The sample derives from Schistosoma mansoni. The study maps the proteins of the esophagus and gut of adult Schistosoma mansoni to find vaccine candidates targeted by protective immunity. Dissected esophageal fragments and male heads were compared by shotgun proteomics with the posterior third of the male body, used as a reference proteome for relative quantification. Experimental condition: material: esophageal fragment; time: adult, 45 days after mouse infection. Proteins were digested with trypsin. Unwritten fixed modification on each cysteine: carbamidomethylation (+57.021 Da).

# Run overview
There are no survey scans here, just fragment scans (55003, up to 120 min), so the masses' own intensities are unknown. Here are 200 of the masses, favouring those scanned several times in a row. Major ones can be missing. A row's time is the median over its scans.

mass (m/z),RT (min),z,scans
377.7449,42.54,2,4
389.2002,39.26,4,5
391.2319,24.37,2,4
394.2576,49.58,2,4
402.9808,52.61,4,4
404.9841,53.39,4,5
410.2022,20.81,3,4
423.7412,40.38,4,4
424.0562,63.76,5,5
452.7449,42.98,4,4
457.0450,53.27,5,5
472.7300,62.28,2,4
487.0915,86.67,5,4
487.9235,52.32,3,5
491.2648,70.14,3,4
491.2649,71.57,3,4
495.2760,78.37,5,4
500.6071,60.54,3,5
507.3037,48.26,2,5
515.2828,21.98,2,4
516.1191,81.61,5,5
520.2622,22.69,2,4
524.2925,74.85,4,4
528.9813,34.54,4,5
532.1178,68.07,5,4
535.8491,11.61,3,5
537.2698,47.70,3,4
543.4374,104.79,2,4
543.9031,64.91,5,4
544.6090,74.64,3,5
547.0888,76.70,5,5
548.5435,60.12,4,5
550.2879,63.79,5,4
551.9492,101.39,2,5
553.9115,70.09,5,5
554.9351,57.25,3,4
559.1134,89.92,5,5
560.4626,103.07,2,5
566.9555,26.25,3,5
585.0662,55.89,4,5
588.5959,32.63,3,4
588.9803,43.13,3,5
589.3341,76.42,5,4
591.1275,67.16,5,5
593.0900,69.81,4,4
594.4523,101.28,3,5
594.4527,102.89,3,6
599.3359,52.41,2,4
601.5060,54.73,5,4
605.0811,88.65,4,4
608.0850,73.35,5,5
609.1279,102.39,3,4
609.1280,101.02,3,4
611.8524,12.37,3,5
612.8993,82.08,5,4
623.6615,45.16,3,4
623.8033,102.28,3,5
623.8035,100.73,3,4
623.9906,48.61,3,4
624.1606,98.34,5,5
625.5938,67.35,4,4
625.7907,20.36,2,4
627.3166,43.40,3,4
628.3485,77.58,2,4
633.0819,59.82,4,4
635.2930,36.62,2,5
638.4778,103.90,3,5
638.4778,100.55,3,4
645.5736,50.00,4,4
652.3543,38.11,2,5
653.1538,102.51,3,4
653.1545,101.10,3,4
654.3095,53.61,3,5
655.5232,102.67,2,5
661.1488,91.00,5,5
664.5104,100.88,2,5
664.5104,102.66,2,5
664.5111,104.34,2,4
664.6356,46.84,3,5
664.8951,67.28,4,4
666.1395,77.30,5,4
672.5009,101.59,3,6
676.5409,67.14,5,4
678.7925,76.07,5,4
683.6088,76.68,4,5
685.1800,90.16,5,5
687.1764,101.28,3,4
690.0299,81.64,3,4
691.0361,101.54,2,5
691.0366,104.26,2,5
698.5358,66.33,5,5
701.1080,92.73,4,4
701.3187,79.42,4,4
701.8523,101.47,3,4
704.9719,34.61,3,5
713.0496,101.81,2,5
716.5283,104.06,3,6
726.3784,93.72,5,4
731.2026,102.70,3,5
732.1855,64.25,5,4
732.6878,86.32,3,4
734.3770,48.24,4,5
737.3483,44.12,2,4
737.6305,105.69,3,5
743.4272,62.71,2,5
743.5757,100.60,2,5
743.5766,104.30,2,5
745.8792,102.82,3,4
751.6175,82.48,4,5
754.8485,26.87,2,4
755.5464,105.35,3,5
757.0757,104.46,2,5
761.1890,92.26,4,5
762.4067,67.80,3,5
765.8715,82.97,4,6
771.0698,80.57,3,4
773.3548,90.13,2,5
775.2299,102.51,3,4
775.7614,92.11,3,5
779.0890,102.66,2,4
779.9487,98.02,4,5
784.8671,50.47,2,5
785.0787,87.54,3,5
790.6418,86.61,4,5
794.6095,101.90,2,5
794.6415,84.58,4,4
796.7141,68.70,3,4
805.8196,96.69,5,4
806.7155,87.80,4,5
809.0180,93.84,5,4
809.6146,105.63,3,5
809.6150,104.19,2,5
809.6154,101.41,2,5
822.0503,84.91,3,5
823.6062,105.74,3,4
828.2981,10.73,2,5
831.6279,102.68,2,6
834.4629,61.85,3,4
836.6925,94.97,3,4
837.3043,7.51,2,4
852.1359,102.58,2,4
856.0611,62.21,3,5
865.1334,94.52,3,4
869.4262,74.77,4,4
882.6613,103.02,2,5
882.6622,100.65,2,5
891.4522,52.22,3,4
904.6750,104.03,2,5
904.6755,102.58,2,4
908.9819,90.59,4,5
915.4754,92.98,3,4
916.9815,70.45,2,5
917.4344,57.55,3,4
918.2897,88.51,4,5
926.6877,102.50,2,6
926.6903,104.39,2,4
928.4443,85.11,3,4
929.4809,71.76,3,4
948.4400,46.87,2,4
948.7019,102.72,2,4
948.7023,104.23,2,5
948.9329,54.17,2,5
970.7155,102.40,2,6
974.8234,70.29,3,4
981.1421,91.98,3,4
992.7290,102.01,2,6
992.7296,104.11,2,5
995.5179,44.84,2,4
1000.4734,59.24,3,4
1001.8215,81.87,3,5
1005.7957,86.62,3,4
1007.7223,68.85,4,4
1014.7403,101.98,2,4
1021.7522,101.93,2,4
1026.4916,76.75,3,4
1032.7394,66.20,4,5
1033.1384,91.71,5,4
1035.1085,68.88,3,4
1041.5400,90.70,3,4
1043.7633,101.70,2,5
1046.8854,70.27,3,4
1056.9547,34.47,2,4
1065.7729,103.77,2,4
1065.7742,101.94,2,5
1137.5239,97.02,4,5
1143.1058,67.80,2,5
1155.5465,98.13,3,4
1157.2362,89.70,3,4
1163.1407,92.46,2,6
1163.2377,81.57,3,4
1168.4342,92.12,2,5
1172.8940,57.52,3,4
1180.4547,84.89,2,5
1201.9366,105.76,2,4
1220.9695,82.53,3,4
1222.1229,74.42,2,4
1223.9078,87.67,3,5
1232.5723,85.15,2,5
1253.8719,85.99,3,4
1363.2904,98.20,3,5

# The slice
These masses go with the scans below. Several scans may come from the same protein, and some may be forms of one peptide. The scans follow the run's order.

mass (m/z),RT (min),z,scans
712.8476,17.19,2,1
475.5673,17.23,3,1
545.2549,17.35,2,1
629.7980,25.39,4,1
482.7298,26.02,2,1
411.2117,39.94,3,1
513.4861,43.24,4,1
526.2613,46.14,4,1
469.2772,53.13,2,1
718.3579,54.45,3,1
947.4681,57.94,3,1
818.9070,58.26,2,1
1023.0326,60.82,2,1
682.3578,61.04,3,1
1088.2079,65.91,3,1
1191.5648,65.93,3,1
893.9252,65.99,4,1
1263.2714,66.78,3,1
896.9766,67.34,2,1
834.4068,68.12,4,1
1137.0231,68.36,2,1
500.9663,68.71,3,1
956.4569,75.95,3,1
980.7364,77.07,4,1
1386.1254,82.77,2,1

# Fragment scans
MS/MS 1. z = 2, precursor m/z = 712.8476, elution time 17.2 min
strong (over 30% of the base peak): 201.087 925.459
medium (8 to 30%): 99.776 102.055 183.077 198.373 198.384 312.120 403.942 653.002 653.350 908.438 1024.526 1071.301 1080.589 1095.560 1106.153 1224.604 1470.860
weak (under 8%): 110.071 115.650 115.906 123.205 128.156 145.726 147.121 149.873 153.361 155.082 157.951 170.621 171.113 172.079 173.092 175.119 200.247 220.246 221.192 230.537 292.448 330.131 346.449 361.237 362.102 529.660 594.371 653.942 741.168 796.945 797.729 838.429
Explained peaks: 175.119 y(1) +R, 653.350 y(5), 838.429 y(7) +NA, 925.459 y(8) +S, 1024.526 y(9) +V, 1095.560 y(10) +A, 1224.604 y(11) +E, 201.087 b(2) +EA, 330.131 b(3) +E, 908.438 y(8)-17, 183.077 b(2)-18, 312.120 b(3)-18, 102.055 a(1), 173.092 a(2), 171.113 int AV, 110.071 imm H
Best hit: EAEAVSNAHQNVR
Match confidence: high
From: Putative membrane traffic protein (G4V9S3)

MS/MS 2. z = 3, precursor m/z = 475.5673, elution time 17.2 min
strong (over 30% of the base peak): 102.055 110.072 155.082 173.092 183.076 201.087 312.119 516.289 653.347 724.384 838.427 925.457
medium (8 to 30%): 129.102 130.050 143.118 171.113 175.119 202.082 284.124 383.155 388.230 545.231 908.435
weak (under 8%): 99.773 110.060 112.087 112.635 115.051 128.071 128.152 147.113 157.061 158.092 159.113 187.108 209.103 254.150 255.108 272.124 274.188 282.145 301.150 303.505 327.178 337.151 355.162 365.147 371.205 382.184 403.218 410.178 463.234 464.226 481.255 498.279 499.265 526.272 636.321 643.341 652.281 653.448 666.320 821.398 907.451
Same neutral mass as scan 1, in a different charge state and at about the same time. The peaks in common include that scan's b(2), y(1), y(5), y(7) and y(8).
Explained peaks: 175.119 y(1) +R, 274.188 y(2) +V, 388.230 y(3) +N, 516.289 y(4) +Q, 653.347 y(5) +H, 327.178 y(5)(2+), 724.384 y(6) +A, 838.427 y(7) +N, 925.457 y(8) +S, 463.234 y(8)(2+), 201.087 b(2) +EA, 158.092 y(1)-17, 371.205 y(3)-17, 498.279 y(4)-18, 499.265 y(4)-17, 636.321 y(5)-17, 821.398 y(7)-17, 907.451 y(8)-18, 908.435 y(8)-17, 183.076 b(2)-18, 312.119 b(3)-18, 383.155 b(4)-18, 102.055 a(1), 173.092 a(2), 143.118 int AV-28, 159.113 int VS-28, 171.113 int AV, 187.108 int VS, 202.082 int SN, 209.103 int AH, 272.124 int AEA, 301.150 int VSN, 410.178 int SNAH, 110.072 imm H, 112.087 imm R-17
Best hit: EAEAVSNAHQNVR
Match confidence: high
From: Putative membrane traffic protein (G4V9S3)

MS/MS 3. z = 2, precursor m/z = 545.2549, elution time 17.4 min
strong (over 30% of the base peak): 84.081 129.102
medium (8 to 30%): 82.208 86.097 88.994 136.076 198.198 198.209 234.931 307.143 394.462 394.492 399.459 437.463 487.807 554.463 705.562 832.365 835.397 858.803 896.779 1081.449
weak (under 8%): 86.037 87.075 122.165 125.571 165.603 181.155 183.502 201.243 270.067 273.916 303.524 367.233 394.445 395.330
Explained peaks: 307.143 y(2) +CK, 832.365 y(6), 129.102 y(1)-18, 84.081 imm K-17, 136.076 imm Y
Best hit: KEYYQACK
Match confidence: fairly high
From: Putative membrane traffic protein (G4V9S3)

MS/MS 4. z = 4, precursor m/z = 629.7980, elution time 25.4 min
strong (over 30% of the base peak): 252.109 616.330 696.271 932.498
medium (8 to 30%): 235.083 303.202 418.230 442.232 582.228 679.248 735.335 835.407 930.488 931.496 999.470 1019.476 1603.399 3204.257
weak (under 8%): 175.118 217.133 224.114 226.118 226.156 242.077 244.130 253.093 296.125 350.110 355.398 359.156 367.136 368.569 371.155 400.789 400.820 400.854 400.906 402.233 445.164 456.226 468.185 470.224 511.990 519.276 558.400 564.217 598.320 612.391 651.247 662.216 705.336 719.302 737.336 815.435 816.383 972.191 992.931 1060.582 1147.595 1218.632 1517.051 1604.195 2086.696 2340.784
Explained peaks: 303.202 y(3) +GVK, 418.230 y(4) +N(deam), 519.276 y(5) +T, 616.330 y(6) +P, 1147.595 y(11), 1218.632 y(12) +A, 252.109 b(2) +NH, 367.136 b(3) +D, 468.185 b(4) +T, 582.228 b(5) +N, 696.271 b(6) +N, 598.320 y(6)-18, 235.083 b(2)-17, 350.110 b(3)-17, 564.217 b(5)-18, 679.248 b(6)-17, 224.114 a(2), 226.156 int KP, 244.130 int DK, 253.093 int HD, 359.156 int DDK, 371.155 int PTN(deam)G, 442.232 int KPTN(deam), 445.164 int DTNN, 470.224 int PTN(deam)GV
Best hit: NHDTNNPFDDKASTNTKPTN(deam)GVK
Match confidence: high
From: Putative membrane traffic protein (G4V9S3)

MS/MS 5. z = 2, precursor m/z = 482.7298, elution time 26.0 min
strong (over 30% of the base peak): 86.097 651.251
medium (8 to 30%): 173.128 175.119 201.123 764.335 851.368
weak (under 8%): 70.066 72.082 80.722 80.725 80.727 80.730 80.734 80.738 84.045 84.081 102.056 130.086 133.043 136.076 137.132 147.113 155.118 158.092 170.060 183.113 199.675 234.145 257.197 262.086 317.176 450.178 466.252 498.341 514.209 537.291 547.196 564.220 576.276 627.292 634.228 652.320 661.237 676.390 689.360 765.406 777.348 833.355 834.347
Explained peaks: 175.119 y(1) +R, 450.178 y(3) +CD, 564.220 y(4) +N, 651.251 y(5) +S, 764.335 y(6) +L, 851.368 y(7) +S, 201.123 b(2) +IS, 158.092 y(1)-17, 547.196 y(4)-17, 634.228 y(5)-17, 833.355 y(7)-18, 834.347 y(7)-17, 183.113 b(2)-18, 173.128 a(2), 86.097 imm L/I, 133.043 imm C(cam)
Best hit: ISLSNCDR
Match confidence: high
From: Prolyl endopeptidase (W8GKU3)

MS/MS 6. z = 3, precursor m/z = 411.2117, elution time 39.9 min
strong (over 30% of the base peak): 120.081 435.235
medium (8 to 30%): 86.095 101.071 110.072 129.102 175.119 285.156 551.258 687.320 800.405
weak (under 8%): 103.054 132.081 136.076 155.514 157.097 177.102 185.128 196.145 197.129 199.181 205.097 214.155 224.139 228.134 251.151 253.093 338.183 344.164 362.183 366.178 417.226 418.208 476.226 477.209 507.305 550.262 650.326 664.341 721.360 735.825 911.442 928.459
Explained peaks: 175.119 y(1) +R, 338.183 y(2) +Y, 435.235 y(3) +P, 550.262 y(4) +D, 687.320 y(5) +H, 344.164 y(5)(2+), 800.405 y(6) +I, 928.459 y(7) +Q, 205.097 b(2) +FG, 417.226 y(3)-18, 418.208 y(3)-17, 911.442 y(7)-17, 177.102 a(2), 129.102 int GV-28, 157.097 int GV, 228.134 int VQ, 251.151 int IH, 253.093 int HD, 285.156 int GVQ, 366.178 int IHD, 86.095 imm L/I, 101.071 imm Q, 110.072 imm H, 120.081 imm F, 136.076 imm Y
Best hit: FGVQIHDPYR
Match confidence: high
From: Prolyl endopeptidase (W8GKU3)

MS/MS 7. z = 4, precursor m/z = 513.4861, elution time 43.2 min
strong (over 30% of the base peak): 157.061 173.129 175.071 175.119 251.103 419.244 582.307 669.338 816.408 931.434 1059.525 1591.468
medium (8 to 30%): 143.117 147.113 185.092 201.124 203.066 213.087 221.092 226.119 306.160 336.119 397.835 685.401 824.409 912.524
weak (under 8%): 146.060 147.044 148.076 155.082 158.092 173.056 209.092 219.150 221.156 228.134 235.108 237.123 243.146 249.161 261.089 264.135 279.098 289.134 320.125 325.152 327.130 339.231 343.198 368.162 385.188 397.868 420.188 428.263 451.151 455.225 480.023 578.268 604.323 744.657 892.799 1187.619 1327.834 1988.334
Explained peaks: 175.119 y(1) +R, 306.160 y(2) +M, 419.244 y(3) +L, 582.307 y(4) +Y, 669.338 y(5) +S, 816.408 y(6) +F, 931.434 y(7) +D, 1059.525 y(8) +K, 1187.619 y(9) +K, 203.066 b(2) +SD, 158.092 y(1)-17, 289.134 y(2)-17, 175.071 a(2), 173.056 int GD, 185.092 int DP-28, 213.087 int DP, 221.092 int YG, 235.108 int FS, 243.146 int NK, 251.103 int SY, 279.098 int DY, 327.130 int PDN, 336.119 int DYG, 455.225 int PDNK
Best hit: SDYGDPDNKKDFSYLMR
Match confidence: high
From: Prolyl endopeptidase (W8GKU3)

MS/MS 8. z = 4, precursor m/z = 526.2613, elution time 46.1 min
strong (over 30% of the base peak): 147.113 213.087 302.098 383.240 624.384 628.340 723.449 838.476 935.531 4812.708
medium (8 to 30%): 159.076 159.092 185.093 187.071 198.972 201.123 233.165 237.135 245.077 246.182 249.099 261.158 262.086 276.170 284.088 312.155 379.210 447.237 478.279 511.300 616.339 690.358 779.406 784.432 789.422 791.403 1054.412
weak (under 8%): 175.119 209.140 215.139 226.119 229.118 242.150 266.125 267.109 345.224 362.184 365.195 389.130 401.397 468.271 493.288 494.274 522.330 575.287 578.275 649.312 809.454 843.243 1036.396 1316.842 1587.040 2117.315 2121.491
Explained peaks: 147.113 y(1) +K, 246.182 y(2) +V, 383.240 y(3) +H, 511.300 y(4) +Q, 624.384 y(5) +L, 723.449 y(6) +V, 838.476 y(7) +D, 935.531 y(8) +P, 468.271 y(8)(2+), 276.170 b(2) +FK, 1054.412 b(9), 493.288 y(4)-18, 494.274 y(4)-17, 1036.396 b(9)-18, 284.088 int GED-18, 302.098 int GED, 312.155 int PDV, 365.195 int QHV, 379.210 int LQH, 389.130 int SGED, 478.279 int VLQH, 690.358 int PDVLQH
Best hit: FKTCESGEDLPDVLQHVK
Match confidence: high
From: Prolyl endopeptidase (W8GKU3)
Likely interfering peptide: KDLSMVCNHQIQAMWNK/4 at m/z 526.50, with 261.158 y(2), 447.237 y(3), 575.287 b(5), 578.275 y(4), 649.312 y(5)

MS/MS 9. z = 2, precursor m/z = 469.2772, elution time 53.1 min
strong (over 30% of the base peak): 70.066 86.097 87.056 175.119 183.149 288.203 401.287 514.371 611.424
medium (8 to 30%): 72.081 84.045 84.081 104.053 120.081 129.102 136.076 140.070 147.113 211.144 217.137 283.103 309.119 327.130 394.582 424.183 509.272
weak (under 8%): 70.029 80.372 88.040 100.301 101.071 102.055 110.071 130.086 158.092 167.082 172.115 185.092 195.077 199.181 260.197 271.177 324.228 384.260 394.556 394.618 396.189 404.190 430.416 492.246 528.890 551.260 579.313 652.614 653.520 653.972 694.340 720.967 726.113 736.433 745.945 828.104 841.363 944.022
Explained peaks: 175.119 y(1) +R, 288.203 y(2) +I, 401.287 y(3) +L, 514.371 y(4) +I, 611.424 y(5) +P, 327.130 b(3) +(pyro)-QTN, 424.183 b(4) +P, 158.092 y(1)-17, 271.177 y(2)-17, 384.260 y(3)-17, 195.077 b(2)-18, 309.119 b(3)-18, 84.045 a(1), 185.092 a(2), 396.189 a(4), 183.149 int PI-28, 211.144 int PI, 324.228 int PIL, 70.066 imm P, 86.097 imm L/I, 87.056 imm N, 101.071 imm Q
Best hit: (pyro)-QTNPILIR
Match confidence: high
From: Prolyl endopeptidase (W8GKU3)

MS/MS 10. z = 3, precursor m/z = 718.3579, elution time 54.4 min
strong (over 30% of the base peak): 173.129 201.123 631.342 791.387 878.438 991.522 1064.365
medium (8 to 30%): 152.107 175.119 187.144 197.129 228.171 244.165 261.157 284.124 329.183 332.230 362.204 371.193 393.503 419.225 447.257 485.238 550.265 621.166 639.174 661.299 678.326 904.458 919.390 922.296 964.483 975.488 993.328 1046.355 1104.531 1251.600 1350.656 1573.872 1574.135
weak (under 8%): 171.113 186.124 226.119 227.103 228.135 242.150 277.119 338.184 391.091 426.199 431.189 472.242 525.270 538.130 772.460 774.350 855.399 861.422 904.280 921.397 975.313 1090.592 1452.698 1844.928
Explained peaks: 332.230 y(3) +GKK, 447.257 y(4) +N(deam), 631.342 y(6) +PS, 791.387 y(7) +C, 904.458 y(8) +L, 975.488 y(9) +A, 1104.531 y(10) +E, 1251.600 y(11) +F, 1350.656 y(12) +V, 201.123 b(2) +SI, 774.350 y(7)-17, 426.199 b(5)-17, 173.129 a(2), 485.238 int PSN(deam)GK
Best hit: SIGQGATSTVFEALCPSN(deam)GKK
Match confidence: fairly high
From: non-specific serine/threonine protein kinase (G4LW63)

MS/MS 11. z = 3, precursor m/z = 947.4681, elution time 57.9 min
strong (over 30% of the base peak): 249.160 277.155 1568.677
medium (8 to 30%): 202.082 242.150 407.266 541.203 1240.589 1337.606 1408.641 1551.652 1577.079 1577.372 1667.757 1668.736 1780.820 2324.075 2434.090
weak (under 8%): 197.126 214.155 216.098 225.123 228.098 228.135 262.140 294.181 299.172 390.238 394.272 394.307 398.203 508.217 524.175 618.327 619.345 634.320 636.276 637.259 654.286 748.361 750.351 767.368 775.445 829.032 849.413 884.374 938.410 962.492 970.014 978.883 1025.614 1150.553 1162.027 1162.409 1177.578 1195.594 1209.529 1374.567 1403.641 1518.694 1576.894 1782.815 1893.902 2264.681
Explained peaks: 294.181 y(2) +FK, 407.266 y(3) +L, 619.345 y(5) +PD, 775.445 y(6) +R, 1177.578 y(9) +CNQ, 1337.606 y(10) +C, 1408.641 y(11) +A, 1568.677 y(12) +C, 1667.757 y(13) +V, 1780.820 y(14) +L, 1893.902 y(15) +L, 1162.027 y(21)(2+), 277.155 b(2) +LY, 390.238 b(3) +I, 2434.090 b(22), 1551.652 y(12)-17, 249.160 a(2), 202.082 int SN, 214.155 int IQ-28, 228.135 int GGL, 242.150 int IQ, 299.172 int IQG
Best hit: LYIQGGSNGGLLVCACCNQRPDLFK
Match confidence: fairly high
From: Prolyl endopeptidase (W8GKU3)

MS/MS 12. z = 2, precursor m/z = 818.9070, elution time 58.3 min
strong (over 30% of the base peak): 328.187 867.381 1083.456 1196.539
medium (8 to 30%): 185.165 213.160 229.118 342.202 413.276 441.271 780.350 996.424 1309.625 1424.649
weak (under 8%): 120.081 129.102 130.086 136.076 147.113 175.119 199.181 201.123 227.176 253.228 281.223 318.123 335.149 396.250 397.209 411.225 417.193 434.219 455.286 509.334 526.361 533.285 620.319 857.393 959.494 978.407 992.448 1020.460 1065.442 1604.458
Explained peaks: 175.119 y(1) +R, 335.149 y(2) +C, 434.219 y(3) +V, 533.285 y(4) +V, 620.319 y(5) +S, 780.350 y(6) +C, 867.381 y(7) +S, 996.424 y(8) +E, 1083.456 y(9) +S, 1196.539 y(10) +L, 1309.625 y(11) +L, 1424.649 y(12) +D, 213.160 b(2) +LV, 328.187 b(3) +D, 441.271 b(4) +L, 318.123 y(2)-17, 417.193 y(3)-17, 978.407 y(8)-18, 1065.442 y(9)-18, 185.165 a(2), 413.276 a(4), 199.181 int LL-28, 201.123 int LS, 227.176 int LL, 229.118 int DL, 342.202 int DLL
Best hit: LVDLLSESCSVVCR
Match confidence: high
From: Adenylosuccinate synthetase (Smp_055990, C4QCD2)

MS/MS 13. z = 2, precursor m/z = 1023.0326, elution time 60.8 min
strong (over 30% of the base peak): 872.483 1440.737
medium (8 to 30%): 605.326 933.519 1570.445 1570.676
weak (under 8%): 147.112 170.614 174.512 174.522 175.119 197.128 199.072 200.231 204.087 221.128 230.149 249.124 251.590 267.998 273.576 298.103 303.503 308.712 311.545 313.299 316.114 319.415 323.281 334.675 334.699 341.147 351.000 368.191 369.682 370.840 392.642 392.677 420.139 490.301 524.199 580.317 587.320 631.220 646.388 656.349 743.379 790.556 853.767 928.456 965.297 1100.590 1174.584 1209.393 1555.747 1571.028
Explained peaks: 175.119 y(1) +R, 646.388 y(6), 872.483 y(8) +PE, 1100.590 y(10) +ID, 1440.737 y(13) +PNE, 1555.747 y(14) +D, 230.149 b(2) +KT, 490.301 b(4) +FL, 605.326 b(5) +D, 587.320 b(5)-18, 221.128 int TF-28, 249.124 int TF, 341.147 int PNE
Best hit: KTFLDPNEIDPEGLTSLR
Match confidence: fairly high
From: Prolyl endopeptidase (W8GKU3)

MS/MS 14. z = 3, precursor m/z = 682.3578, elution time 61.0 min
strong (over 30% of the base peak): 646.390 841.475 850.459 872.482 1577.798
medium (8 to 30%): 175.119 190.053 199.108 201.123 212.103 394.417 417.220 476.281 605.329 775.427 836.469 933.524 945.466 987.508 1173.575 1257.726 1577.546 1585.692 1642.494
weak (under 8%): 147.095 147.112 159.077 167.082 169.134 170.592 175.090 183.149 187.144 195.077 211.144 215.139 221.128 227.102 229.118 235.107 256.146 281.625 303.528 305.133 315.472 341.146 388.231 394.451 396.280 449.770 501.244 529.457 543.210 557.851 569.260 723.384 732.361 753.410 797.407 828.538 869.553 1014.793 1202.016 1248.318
The same neutral mass as scan 13, in a different charge state and at about the same time. Shared peaks include that scan's b(5), y(1), y(6) and y(8).
Explained peaks: 175.119 y(1) +R, 476.281 y(4) +TSL, 646.390 y(6) +GL, 775.427 y(7) +E, 872.482 y(8) +P, 987.508 y(9) +D, 605.329 b(5), 945.466 b(8) +PNE, 1173.575 b(10) +ID, 341.146 int PNE, 569.260 int PNEID
Best hit: KTFLDPNEIDPEGLTSLR
Match confidence: fairly high
From: Prolyl endopeptidase (W8GKU3)

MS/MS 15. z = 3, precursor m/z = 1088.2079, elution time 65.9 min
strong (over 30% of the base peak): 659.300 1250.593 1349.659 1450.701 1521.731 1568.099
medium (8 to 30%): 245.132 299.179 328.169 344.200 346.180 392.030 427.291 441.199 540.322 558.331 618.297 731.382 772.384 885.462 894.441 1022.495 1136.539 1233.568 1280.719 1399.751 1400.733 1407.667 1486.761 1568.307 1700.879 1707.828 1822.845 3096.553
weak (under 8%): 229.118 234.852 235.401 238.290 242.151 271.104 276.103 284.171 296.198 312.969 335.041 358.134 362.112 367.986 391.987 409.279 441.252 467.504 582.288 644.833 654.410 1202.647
Explained peaks: 284.171 y(2) +HK, 618.297 y(5) +NYG, 731.382 y(6) +L, 894.441 y(7) +Y, 1022.495 y(8) +Q, 1136.539 y(9) +N, 1250.593 y(10) +N, 1349.659 y(11) +V, 1450.701 y(12) +T, 1521.731 y(13) +A, 1707.828 y(15) +SV, 1822.845 y(16) +D, 344.200 b(3) +VLM, 558.331 b(5) +LT, 1233.568 y(10)-17, 540.322 b(5)-18, 229.118 int DI, 242.151 int LQ, 245.132 int LM, 328.169 int MLT-18, 346.180 int MLT, 358.134 int QND, 441.199 int PDID
Best hit: VLMLTLQNDSPDIDSVATVNNQYLNYGHK
Match confidence: high
From: non-specific serine/threonine protein kinase (G4LW63)

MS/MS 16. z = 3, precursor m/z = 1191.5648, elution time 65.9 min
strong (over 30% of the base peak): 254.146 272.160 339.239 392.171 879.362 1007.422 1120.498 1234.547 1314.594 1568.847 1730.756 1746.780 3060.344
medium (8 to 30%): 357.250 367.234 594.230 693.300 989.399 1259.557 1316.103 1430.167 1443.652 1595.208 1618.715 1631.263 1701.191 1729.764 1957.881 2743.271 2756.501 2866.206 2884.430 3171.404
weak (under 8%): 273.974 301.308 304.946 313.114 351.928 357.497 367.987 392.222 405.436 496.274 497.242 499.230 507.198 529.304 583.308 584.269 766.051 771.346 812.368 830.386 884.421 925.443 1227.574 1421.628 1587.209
Explained peaks: 392.171 y(3) +CGR, 507.198 y(4) +D, 594.230 y(5) +S, 693.300 y(6) +V, 879.362 y(8) +GE, 1007.422 y(9) +Q, 1120.498 y(10) +I, 1234.547 y(11) +N, 1618.715 y(14) +PTW, 1746.780 y(15) +Q, 2743.271 y(23), 3060.344 y(26) +SDD, 272.160 b(3) +LGT, 830.386 b(8), 989.399 y(9)-18, 1729.764 y(15)-17, 3171.404 y(27)-17, 254.146 b(3)-18, 367.234 b(4)-18, 496.274 b(5)-17, 583.308 b(6)-17, 812.368 b(8)-18, 499.230 int PTWN, 1730.756 y(15)-17 isotope
Best hit: LGTLQSDDILCLERPDQPTWNIQGEVSDCGR
Match confidence: fairly high
From: Prolyl endopeptidase (W8GKU3)

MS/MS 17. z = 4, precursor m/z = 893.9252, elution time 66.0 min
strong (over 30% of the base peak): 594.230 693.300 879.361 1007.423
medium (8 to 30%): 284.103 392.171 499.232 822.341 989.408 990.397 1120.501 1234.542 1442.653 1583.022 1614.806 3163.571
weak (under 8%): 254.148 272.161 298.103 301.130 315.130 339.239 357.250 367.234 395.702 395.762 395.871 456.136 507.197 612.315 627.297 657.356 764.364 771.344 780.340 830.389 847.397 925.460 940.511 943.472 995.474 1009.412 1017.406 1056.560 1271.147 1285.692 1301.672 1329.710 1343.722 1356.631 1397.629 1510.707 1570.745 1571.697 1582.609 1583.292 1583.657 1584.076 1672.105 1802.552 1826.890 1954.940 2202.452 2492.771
The same neutral mass as scan 16, at another charge and at about the same time. Shared peaks include scan 16's y(3), y(4), y(5), y(6), y(8), y(9), y(10) and y(11).
Explained peaks: 392.171 y(3) +CGR, 507.197 y(4) +D, 594.230 y(5) +S, 693.300 y(6) +V, 822.341 y(7) +E, 879.361 y(8) +G, 1007.423 y(9) +Q, 1120.501 y(10) +I, 1234.542 y(11) +N, 272.161 b(3) +LGT, 830.389 b(8), 943.472 b(9) +I, 1056.560 b(10) +L, 1614.806 b(14), 1826.890 b(16) +PD, 1954.940 b(17) +Q, 989.408 y(9)-18, 990.397 y(9)-17, 254.148 b(3)-18, 367.234 b(4)-18, 925.460 b(9)-18, 301.130 int WN, 315.130 int QGE, 499.232 int PTWN, 612.315 int PTWNI
Best hit: LGTLQSDDILCLERPDQPTWNIQGEVSDCGR
Match confidence: high
From: Prolyl endopeptidase (W8GKU3)

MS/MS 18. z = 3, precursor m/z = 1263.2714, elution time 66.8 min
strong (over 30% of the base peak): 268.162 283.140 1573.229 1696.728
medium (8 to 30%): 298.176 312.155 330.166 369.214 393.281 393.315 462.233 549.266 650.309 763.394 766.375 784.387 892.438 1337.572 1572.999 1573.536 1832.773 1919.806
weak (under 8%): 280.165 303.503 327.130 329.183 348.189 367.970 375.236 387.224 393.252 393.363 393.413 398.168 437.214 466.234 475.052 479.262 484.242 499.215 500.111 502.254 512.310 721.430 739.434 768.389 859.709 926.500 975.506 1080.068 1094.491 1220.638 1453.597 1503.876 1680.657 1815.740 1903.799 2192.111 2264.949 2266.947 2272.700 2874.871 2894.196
Explained peaks: 348.189 y(3) +NSK, 462.233 y(4) +N, 549.266 y(5) +S, 650.309 y(6) +T, 763.394 y(7) +I, 892.438 y(8) +E, 1094.491 y(10) +SD, 1337.572 y(12) +NE, 1696.728 y(15) +PFD, 387.224 b(4), 502.254 b(5) +D, 784.387 b(8) +PNA, 1903.799 y(17)-17, 268.162 b(3)-18, 369.214 b(4)-18, 484.242 b(5)-18, 766.375 b(8)-18, 280.165 int PVT-18, 283.140 int PNA, 298.176 int PVT, 312.155 int LTD-18, 327.130 int DPN, 329.183 int LTN, 330.166 int LTD, 398.168 int DPNA, 479.262 int PNAPV, 512.310 int PVTLT
Best hit: ATLTDPNAPVTLTNITMISHPFDNESDEITSNNSK
Match confidence: fairly high
From: Putative membrane traffic protein (G4V9S3)

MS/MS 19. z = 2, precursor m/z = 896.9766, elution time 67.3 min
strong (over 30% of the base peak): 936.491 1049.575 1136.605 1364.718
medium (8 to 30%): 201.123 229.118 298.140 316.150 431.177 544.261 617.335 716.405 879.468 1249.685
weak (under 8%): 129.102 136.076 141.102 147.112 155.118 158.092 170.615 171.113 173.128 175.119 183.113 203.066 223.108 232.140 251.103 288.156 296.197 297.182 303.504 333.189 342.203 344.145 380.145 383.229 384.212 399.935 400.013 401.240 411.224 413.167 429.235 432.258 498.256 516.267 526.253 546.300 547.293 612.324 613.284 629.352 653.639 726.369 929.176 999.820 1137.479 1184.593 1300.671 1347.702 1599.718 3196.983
Explained peaks: 175.119 y(1) +R, 232.140 y(2) +G, 333.189 y(3) +T, 432.258 y(4) +V, 546.300 y(5) +N, 617.335 y(6) +A, 716.405 y(7) +V, 879.468 y(8) +Y, 936.491 y(9) +G, 1049.575 y(10) +L, 1136.605 y(11) +S, 1249.685 y(12) +I, 1364.718 y(13) +D, 201.123 b(2) +IS, 316.150 b(3) +D, 429.235 b(4) +I, 544.261 b(5) +D, 158.092 y(1)-17, 1347.702 y(13)-17, 183.113 b(2)-18, 298.140 b(3)-18, 411.224 b(4)-18, 526.253 b(5)-18, 726.369 b(7)-18, 173.128 a(2), 288.156 a(3), 401.240 a(4), 516.267 a(5), 171.113 int LG, 203.066 int SD, 229.118 int DI, 342.203 int IDI, 344.145 int DID, 431.177 int SDID, 136.076 imm Y
Best hit: ISDIDISLGYVANVTGR
Match confidence: high
From: Prolyl endopeptidase (W8GKU3)

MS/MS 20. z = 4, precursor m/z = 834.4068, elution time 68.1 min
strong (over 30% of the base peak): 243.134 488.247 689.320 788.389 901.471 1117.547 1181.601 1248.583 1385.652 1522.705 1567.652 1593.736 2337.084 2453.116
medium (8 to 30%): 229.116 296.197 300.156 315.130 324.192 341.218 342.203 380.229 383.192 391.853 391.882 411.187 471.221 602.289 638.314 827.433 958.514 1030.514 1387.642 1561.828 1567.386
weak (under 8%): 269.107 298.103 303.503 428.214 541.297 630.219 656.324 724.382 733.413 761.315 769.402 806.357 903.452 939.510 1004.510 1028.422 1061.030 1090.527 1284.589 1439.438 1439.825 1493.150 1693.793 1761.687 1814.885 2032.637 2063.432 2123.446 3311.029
Explained peaks: 488.247 y(4), 602.289 y(5) +N, 689.320 y(6) +S, 788.389 y(7) +V, 901.471 y(8) +L, 1030.514 y(9) +E, 1117.547 y(10) +S, 1248.583 y(11) +M, 1385.652 y(12) +H, 1522.705 y(13) +H, 1593.736 y(14) +A, 903.452 y(16)(2+) +LV, 1061.030 y(19)(2+) +DSL, 2453.116 y(22) +DGC, 243.134 b(2) +EL, 342.203 b(3) +V, 541.297 b(5) +QA, 656.324 b(6) +D, 769.402 b(7) +L, 471.221 y(4)-17, 324.192 b(3)-18, 638.314 b(6)-18, 269.107 int HM, 300.156 int ADL, 315.130 int QAD, 341.218 int LVQ, 428.214 int QADL
Best hit: ELVQADLLDGCDSLLVAHHMSELVSNPSER
Match confidence: high
From: non-specific serine/threonine protein kinase (G4LW63)

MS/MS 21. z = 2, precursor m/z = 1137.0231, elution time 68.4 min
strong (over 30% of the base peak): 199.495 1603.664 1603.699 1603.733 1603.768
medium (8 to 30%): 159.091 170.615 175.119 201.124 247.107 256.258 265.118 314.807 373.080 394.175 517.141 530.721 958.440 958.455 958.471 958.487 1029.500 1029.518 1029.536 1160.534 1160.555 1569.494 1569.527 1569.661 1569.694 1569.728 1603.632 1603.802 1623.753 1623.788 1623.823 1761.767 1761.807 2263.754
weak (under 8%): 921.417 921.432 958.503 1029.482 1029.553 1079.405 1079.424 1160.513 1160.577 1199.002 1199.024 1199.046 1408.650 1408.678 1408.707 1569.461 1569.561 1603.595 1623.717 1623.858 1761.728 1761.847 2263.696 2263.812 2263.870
Explained peaks: 175.119 y(1) +R, 958.471 y(8), 1029.518 y(9) +A, 1160.555 y(10) +M, 1603.733 y(13) +PCW, 1761.767 y(15) +GT, 265.118 b(2) +YT, 247.107 b(2)-18, 394.175 b(3)-18, 159.091 imm W
Best hit: YTFVGTPCWMAPEVMQQAR as its M+1 isotope
Match confidence: fairly high
From: non-specific serine/threonine protein kinase (G4LW63)

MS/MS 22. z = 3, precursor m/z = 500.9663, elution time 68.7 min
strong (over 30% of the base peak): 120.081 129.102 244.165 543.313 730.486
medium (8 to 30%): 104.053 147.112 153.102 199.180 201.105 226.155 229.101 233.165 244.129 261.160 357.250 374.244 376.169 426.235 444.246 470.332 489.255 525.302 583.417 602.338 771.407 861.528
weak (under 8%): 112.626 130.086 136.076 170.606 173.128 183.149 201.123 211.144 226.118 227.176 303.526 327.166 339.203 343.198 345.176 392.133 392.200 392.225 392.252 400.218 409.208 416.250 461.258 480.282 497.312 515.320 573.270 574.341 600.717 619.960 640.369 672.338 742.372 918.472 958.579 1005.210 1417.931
Explained peaks: 147.112 y(1) +K, 244.165 y(2) +P, 357.250 y(3) +L, 470.332 y(4) +I, 583.417 y(5) +L, 730.486 y(6) +F, 861.528 y(7) +M, 958.579 y(8) +P, 244.129 b(2) +DK, 345.176 b(3) +T, 444.246 b(4) +V, 543.313 b(5) +V, 640.369 b(6) +P, 771.407 b(7) +M, 918.472 b(8) +F, 129.102 y(1)-18, 130.086 y(1)-17, 226.155 y(2)-18, 226.118 b(2)-18, 327.166 b(3)-18, 426.235 b(4)-18, 525.302 b(5)-18, 416.250 a(4), 515.320 a(5), 173.128 int TV-28, 183.149 int LP-28, 199.180 int LI-28, 201.105 int PM-28, 201.123 int TV, 211.144 int LP, 227.176 int LI, 229.101 int PM, 233.165 int FL-28, 261.160 int FL, 374.244 int FLI, 376.169 int PMF, 392.200 int MFL, 489.255 int PMFL, 602.338 int PMFLI, 104.053 imm M, 120.081 imm F
Best hit: DKTVVPMFLILPK
Match confidence: high
From: Prolyl endopeptidase (W8GKU3)

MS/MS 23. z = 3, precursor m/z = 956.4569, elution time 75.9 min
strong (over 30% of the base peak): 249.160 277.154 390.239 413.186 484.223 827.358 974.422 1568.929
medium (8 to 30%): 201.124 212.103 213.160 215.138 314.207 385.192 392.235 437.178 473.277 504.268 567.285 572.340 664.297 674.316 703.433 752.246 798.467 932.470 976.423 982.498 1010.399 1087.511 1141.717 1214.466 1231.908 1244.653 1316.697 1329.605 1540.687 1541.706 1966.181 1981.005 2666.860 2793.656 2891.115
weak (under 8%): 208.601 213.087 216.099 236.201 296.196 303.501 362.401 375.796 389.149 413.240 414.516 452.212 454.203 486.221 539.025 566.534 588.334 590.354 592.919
Explained peaks: 504.268 y(4), 664.297 y(5) +C, 827.358 y(6) +Y, 974.422 y(7) +F, 1087.511 y(8) +L, 1329.605 y(10) +NQ, 1540.687 y(12) +PN, 277.154 b(2) +YL, 390.239 b(3) +L, 590.354 b(5) +VT, 703.433 b(6) +L, 572.340 b(5)-18, 249.160 a(2), 201.124 int VT, 212.103 int PN, 213.160 int LV, 215.138 int TL, 296.196 int LVT-18, 314.207 int LVT, 389.149 int CDL, 454.203 int PNNQ, 567.285 int PNNQL
Best hit: YLLVTLYDGCEPNNQLFYCDLEK
Match confidence: fairly high
From: Prolyl endopeptidase (W8GKU3)

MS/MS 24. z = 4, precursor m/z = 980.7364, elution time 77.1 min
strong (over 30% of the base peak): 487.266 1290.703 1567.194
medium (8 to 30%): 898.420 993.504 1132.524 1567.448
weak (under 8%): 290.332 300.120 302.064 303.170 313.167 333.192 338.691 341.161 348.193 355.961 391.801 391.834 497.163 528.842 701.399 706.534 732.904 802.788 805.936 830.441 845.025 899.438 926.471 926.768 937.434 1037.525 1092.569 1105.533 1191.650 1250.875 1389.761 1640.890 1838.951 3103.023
Explained peaks: 333.192 y(2) +WK, 487.266 y(4) +PG, 701.399 y(6) +TL, 830.441 y(7) +E, 993.504 y(8) +Y, 1092.569 y(9) +V, 1191.650 y(10) +V, 1290.703 y(11) +V, 1389.761 y(12) +V, 1640.890 y(14) +NH, 348.193 b(3) +AYI, 1132.524 b(10), 300.120 int PSD, 341.161 int PGW
Best hit: AYIDPETGRELDSFPSDSSVLNHVVVVYETLPGWK
Match confidence: fairly high
From: Adenylosuccinate synthetase (Smp_055990, C4QCD2)

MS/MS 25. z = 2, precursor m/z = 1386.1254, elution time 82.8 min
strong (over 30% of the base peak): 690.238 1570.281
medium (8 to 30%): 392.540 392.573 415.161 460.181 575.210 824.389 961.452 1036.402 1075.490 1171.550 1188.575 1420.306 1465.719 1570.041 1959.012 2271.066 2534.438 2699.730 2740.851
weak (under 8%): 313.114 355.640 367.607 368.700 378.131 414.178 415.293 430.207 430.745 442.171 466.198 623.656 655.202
Explained peaks: 824.389 y(7), 961.452 y(8) +H, 1075.490 y(9) +N, 1188.575 y(10) +L, 313.114 b(3) +(pyro)-QNS, 460.181 b(4) +F, 575.210 b(5) +D, 690.238 b(6) +D, 1036.402 b(9) +FQA, 1171.550 y(10)-17, 442.171 b(4)-18, 378.131 int FDD
Best hit: (pyro)-QNSFDDFQAAAEYLLNHGYTNNQK
Match confidence: fairly high
From: Prolyl endopeptidase (W8GKU3)

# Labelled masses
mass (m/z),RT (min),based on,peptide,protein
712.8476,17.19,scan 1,EAEAVSNAHQNVR,Putative membrane traffic protein (G4V9S3)
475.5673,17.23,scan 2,EAEAVSNAHQNVR,Putative membrane traffic protein (G4V9S3)
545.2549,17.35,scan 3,KEYYQACK,Putative membrane traffic protein (G4V9S3)
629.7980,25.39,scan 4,NHDTNNPFDDKASTNTKPTN(deam)GVK,Putative membrane traffic protein (G4V9S3)
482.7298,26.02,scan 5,ISLSNCDR,Prolyl endopeptidase (W8GKU3)
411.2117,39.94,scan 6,FGVQIHDPYR,Prolyl endopeptidase (W8GKU3)
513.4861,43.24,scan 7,SDYGDPDNKKDFSYLMR,Prolyl endopeptidase (W8GKU3)
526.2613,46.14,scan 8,FKTCESGEDLPDVLQHVK,Prolyl endopeptidase (W8GKU3)
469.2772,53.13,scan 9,(pyro)-QTNPILIR,Prolyl endopeptidase (W8GKU3)
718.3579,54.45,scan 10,SIGQGATSTVFEALCPSN(deam)GKK,non-specific serine/threonine protein kinase (G4LW63)
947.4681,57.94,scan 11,LYIQGGSNGGLLVCACCNQRPDLFK,Prolyl endopeptidase (W8GKU3)
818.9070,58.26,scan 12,LVDLLSESCSVVCR,Smp_055990
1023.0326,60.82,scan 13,KTFLDPNEIDPEGLTSLR,Prolyl endopeptidase (W8GKU3)
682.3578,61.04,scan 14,KTFLDPNEIDPEGLTSLR,Prolyl endopeptidase (W8GKU3)
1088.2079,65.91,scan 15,VLMLTLQNDSPDIDSVATVNNQYLNYGHK,non-specific serine/threonine protein kinase (G4LW63)
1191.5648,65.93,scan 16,LGTLQSDDILCLERPDQPTWNIQGEVSDCGR,Prolyl endopeptidase (W8GKU3)
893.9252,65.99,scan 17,LGTLQSDDILCLERPDQPTWNIQGEVSDCGR,Prolyl endopeptidase (W8GKU3)
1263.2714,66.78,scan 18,ATLTDPNAPVTLTNITMISHPFDNESDEITSNNSK,Putative membrane traffic protein (G4V9S3)
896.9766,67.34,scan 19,ISDIDISLGYVANVTGR,Prolyl endopeptidase (W8GKU3)
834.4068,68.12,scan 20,ELVQADLLDGCDSLLVAHHMSELVSNPSER,non-specific serine/threonine protein kinase (G4LW63)
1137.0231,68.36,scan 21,YTFVGTPCWMAPEVMQQAR as its M+1 isotope,non-specific serine/threonine protein kinase (G4LW63)
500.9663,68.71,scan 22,DKTVVPMFLILPK,Prolyl endopeptidase (W8GKU3)
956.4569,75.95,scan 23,YLLVTLYDGCEPNNQLFYCDLEK,Prolyl endopeptidase (W8GKU3)
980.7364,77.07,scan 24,AYIDPETGRELDSFPSDSSVLNHVVVVYETLPGWK,Smp_055990
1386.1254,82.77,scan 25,(pyro)-QNSFDDFQAAAEYLLNHGYTNNQK,Prolyl endopeptidase (W8GKU3)

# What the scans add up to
- Scans 1, 2, 3, 4 and 18: 4 peptides of Putative membrane traffic protein (G4V9S3). These scans cover residues 89-101, 159-166, 319-353 and 374-396 of its 495 residues.
- Scans 5, 6, 7, 8, 9, 11, 13, 14, 16, 17, 19, 22, 23 and 25: 12 peptides of Prolyl endopeptidase (W8GKU3). These scans cover residues 22-31, 113-130, 157-174, 217-270, 318-325, 374-390, 448-460, 526-574, 599-615 and 668-675 of its 712 residues.
- Scans 10, 15, 20 and 21: 4 peptides of non-specific serine/threonine protein kinase (G4LW63). These scans cover residues 31-51, 198-216, 249-277 and 564-593 of its 632 residues.
- Scans 12 and 24: 2 peptides of Adenylosuccinate synthetase (Smp_055990, C4QCD2). These scans cover residues 25-38 and 344-378 of its 426 residues.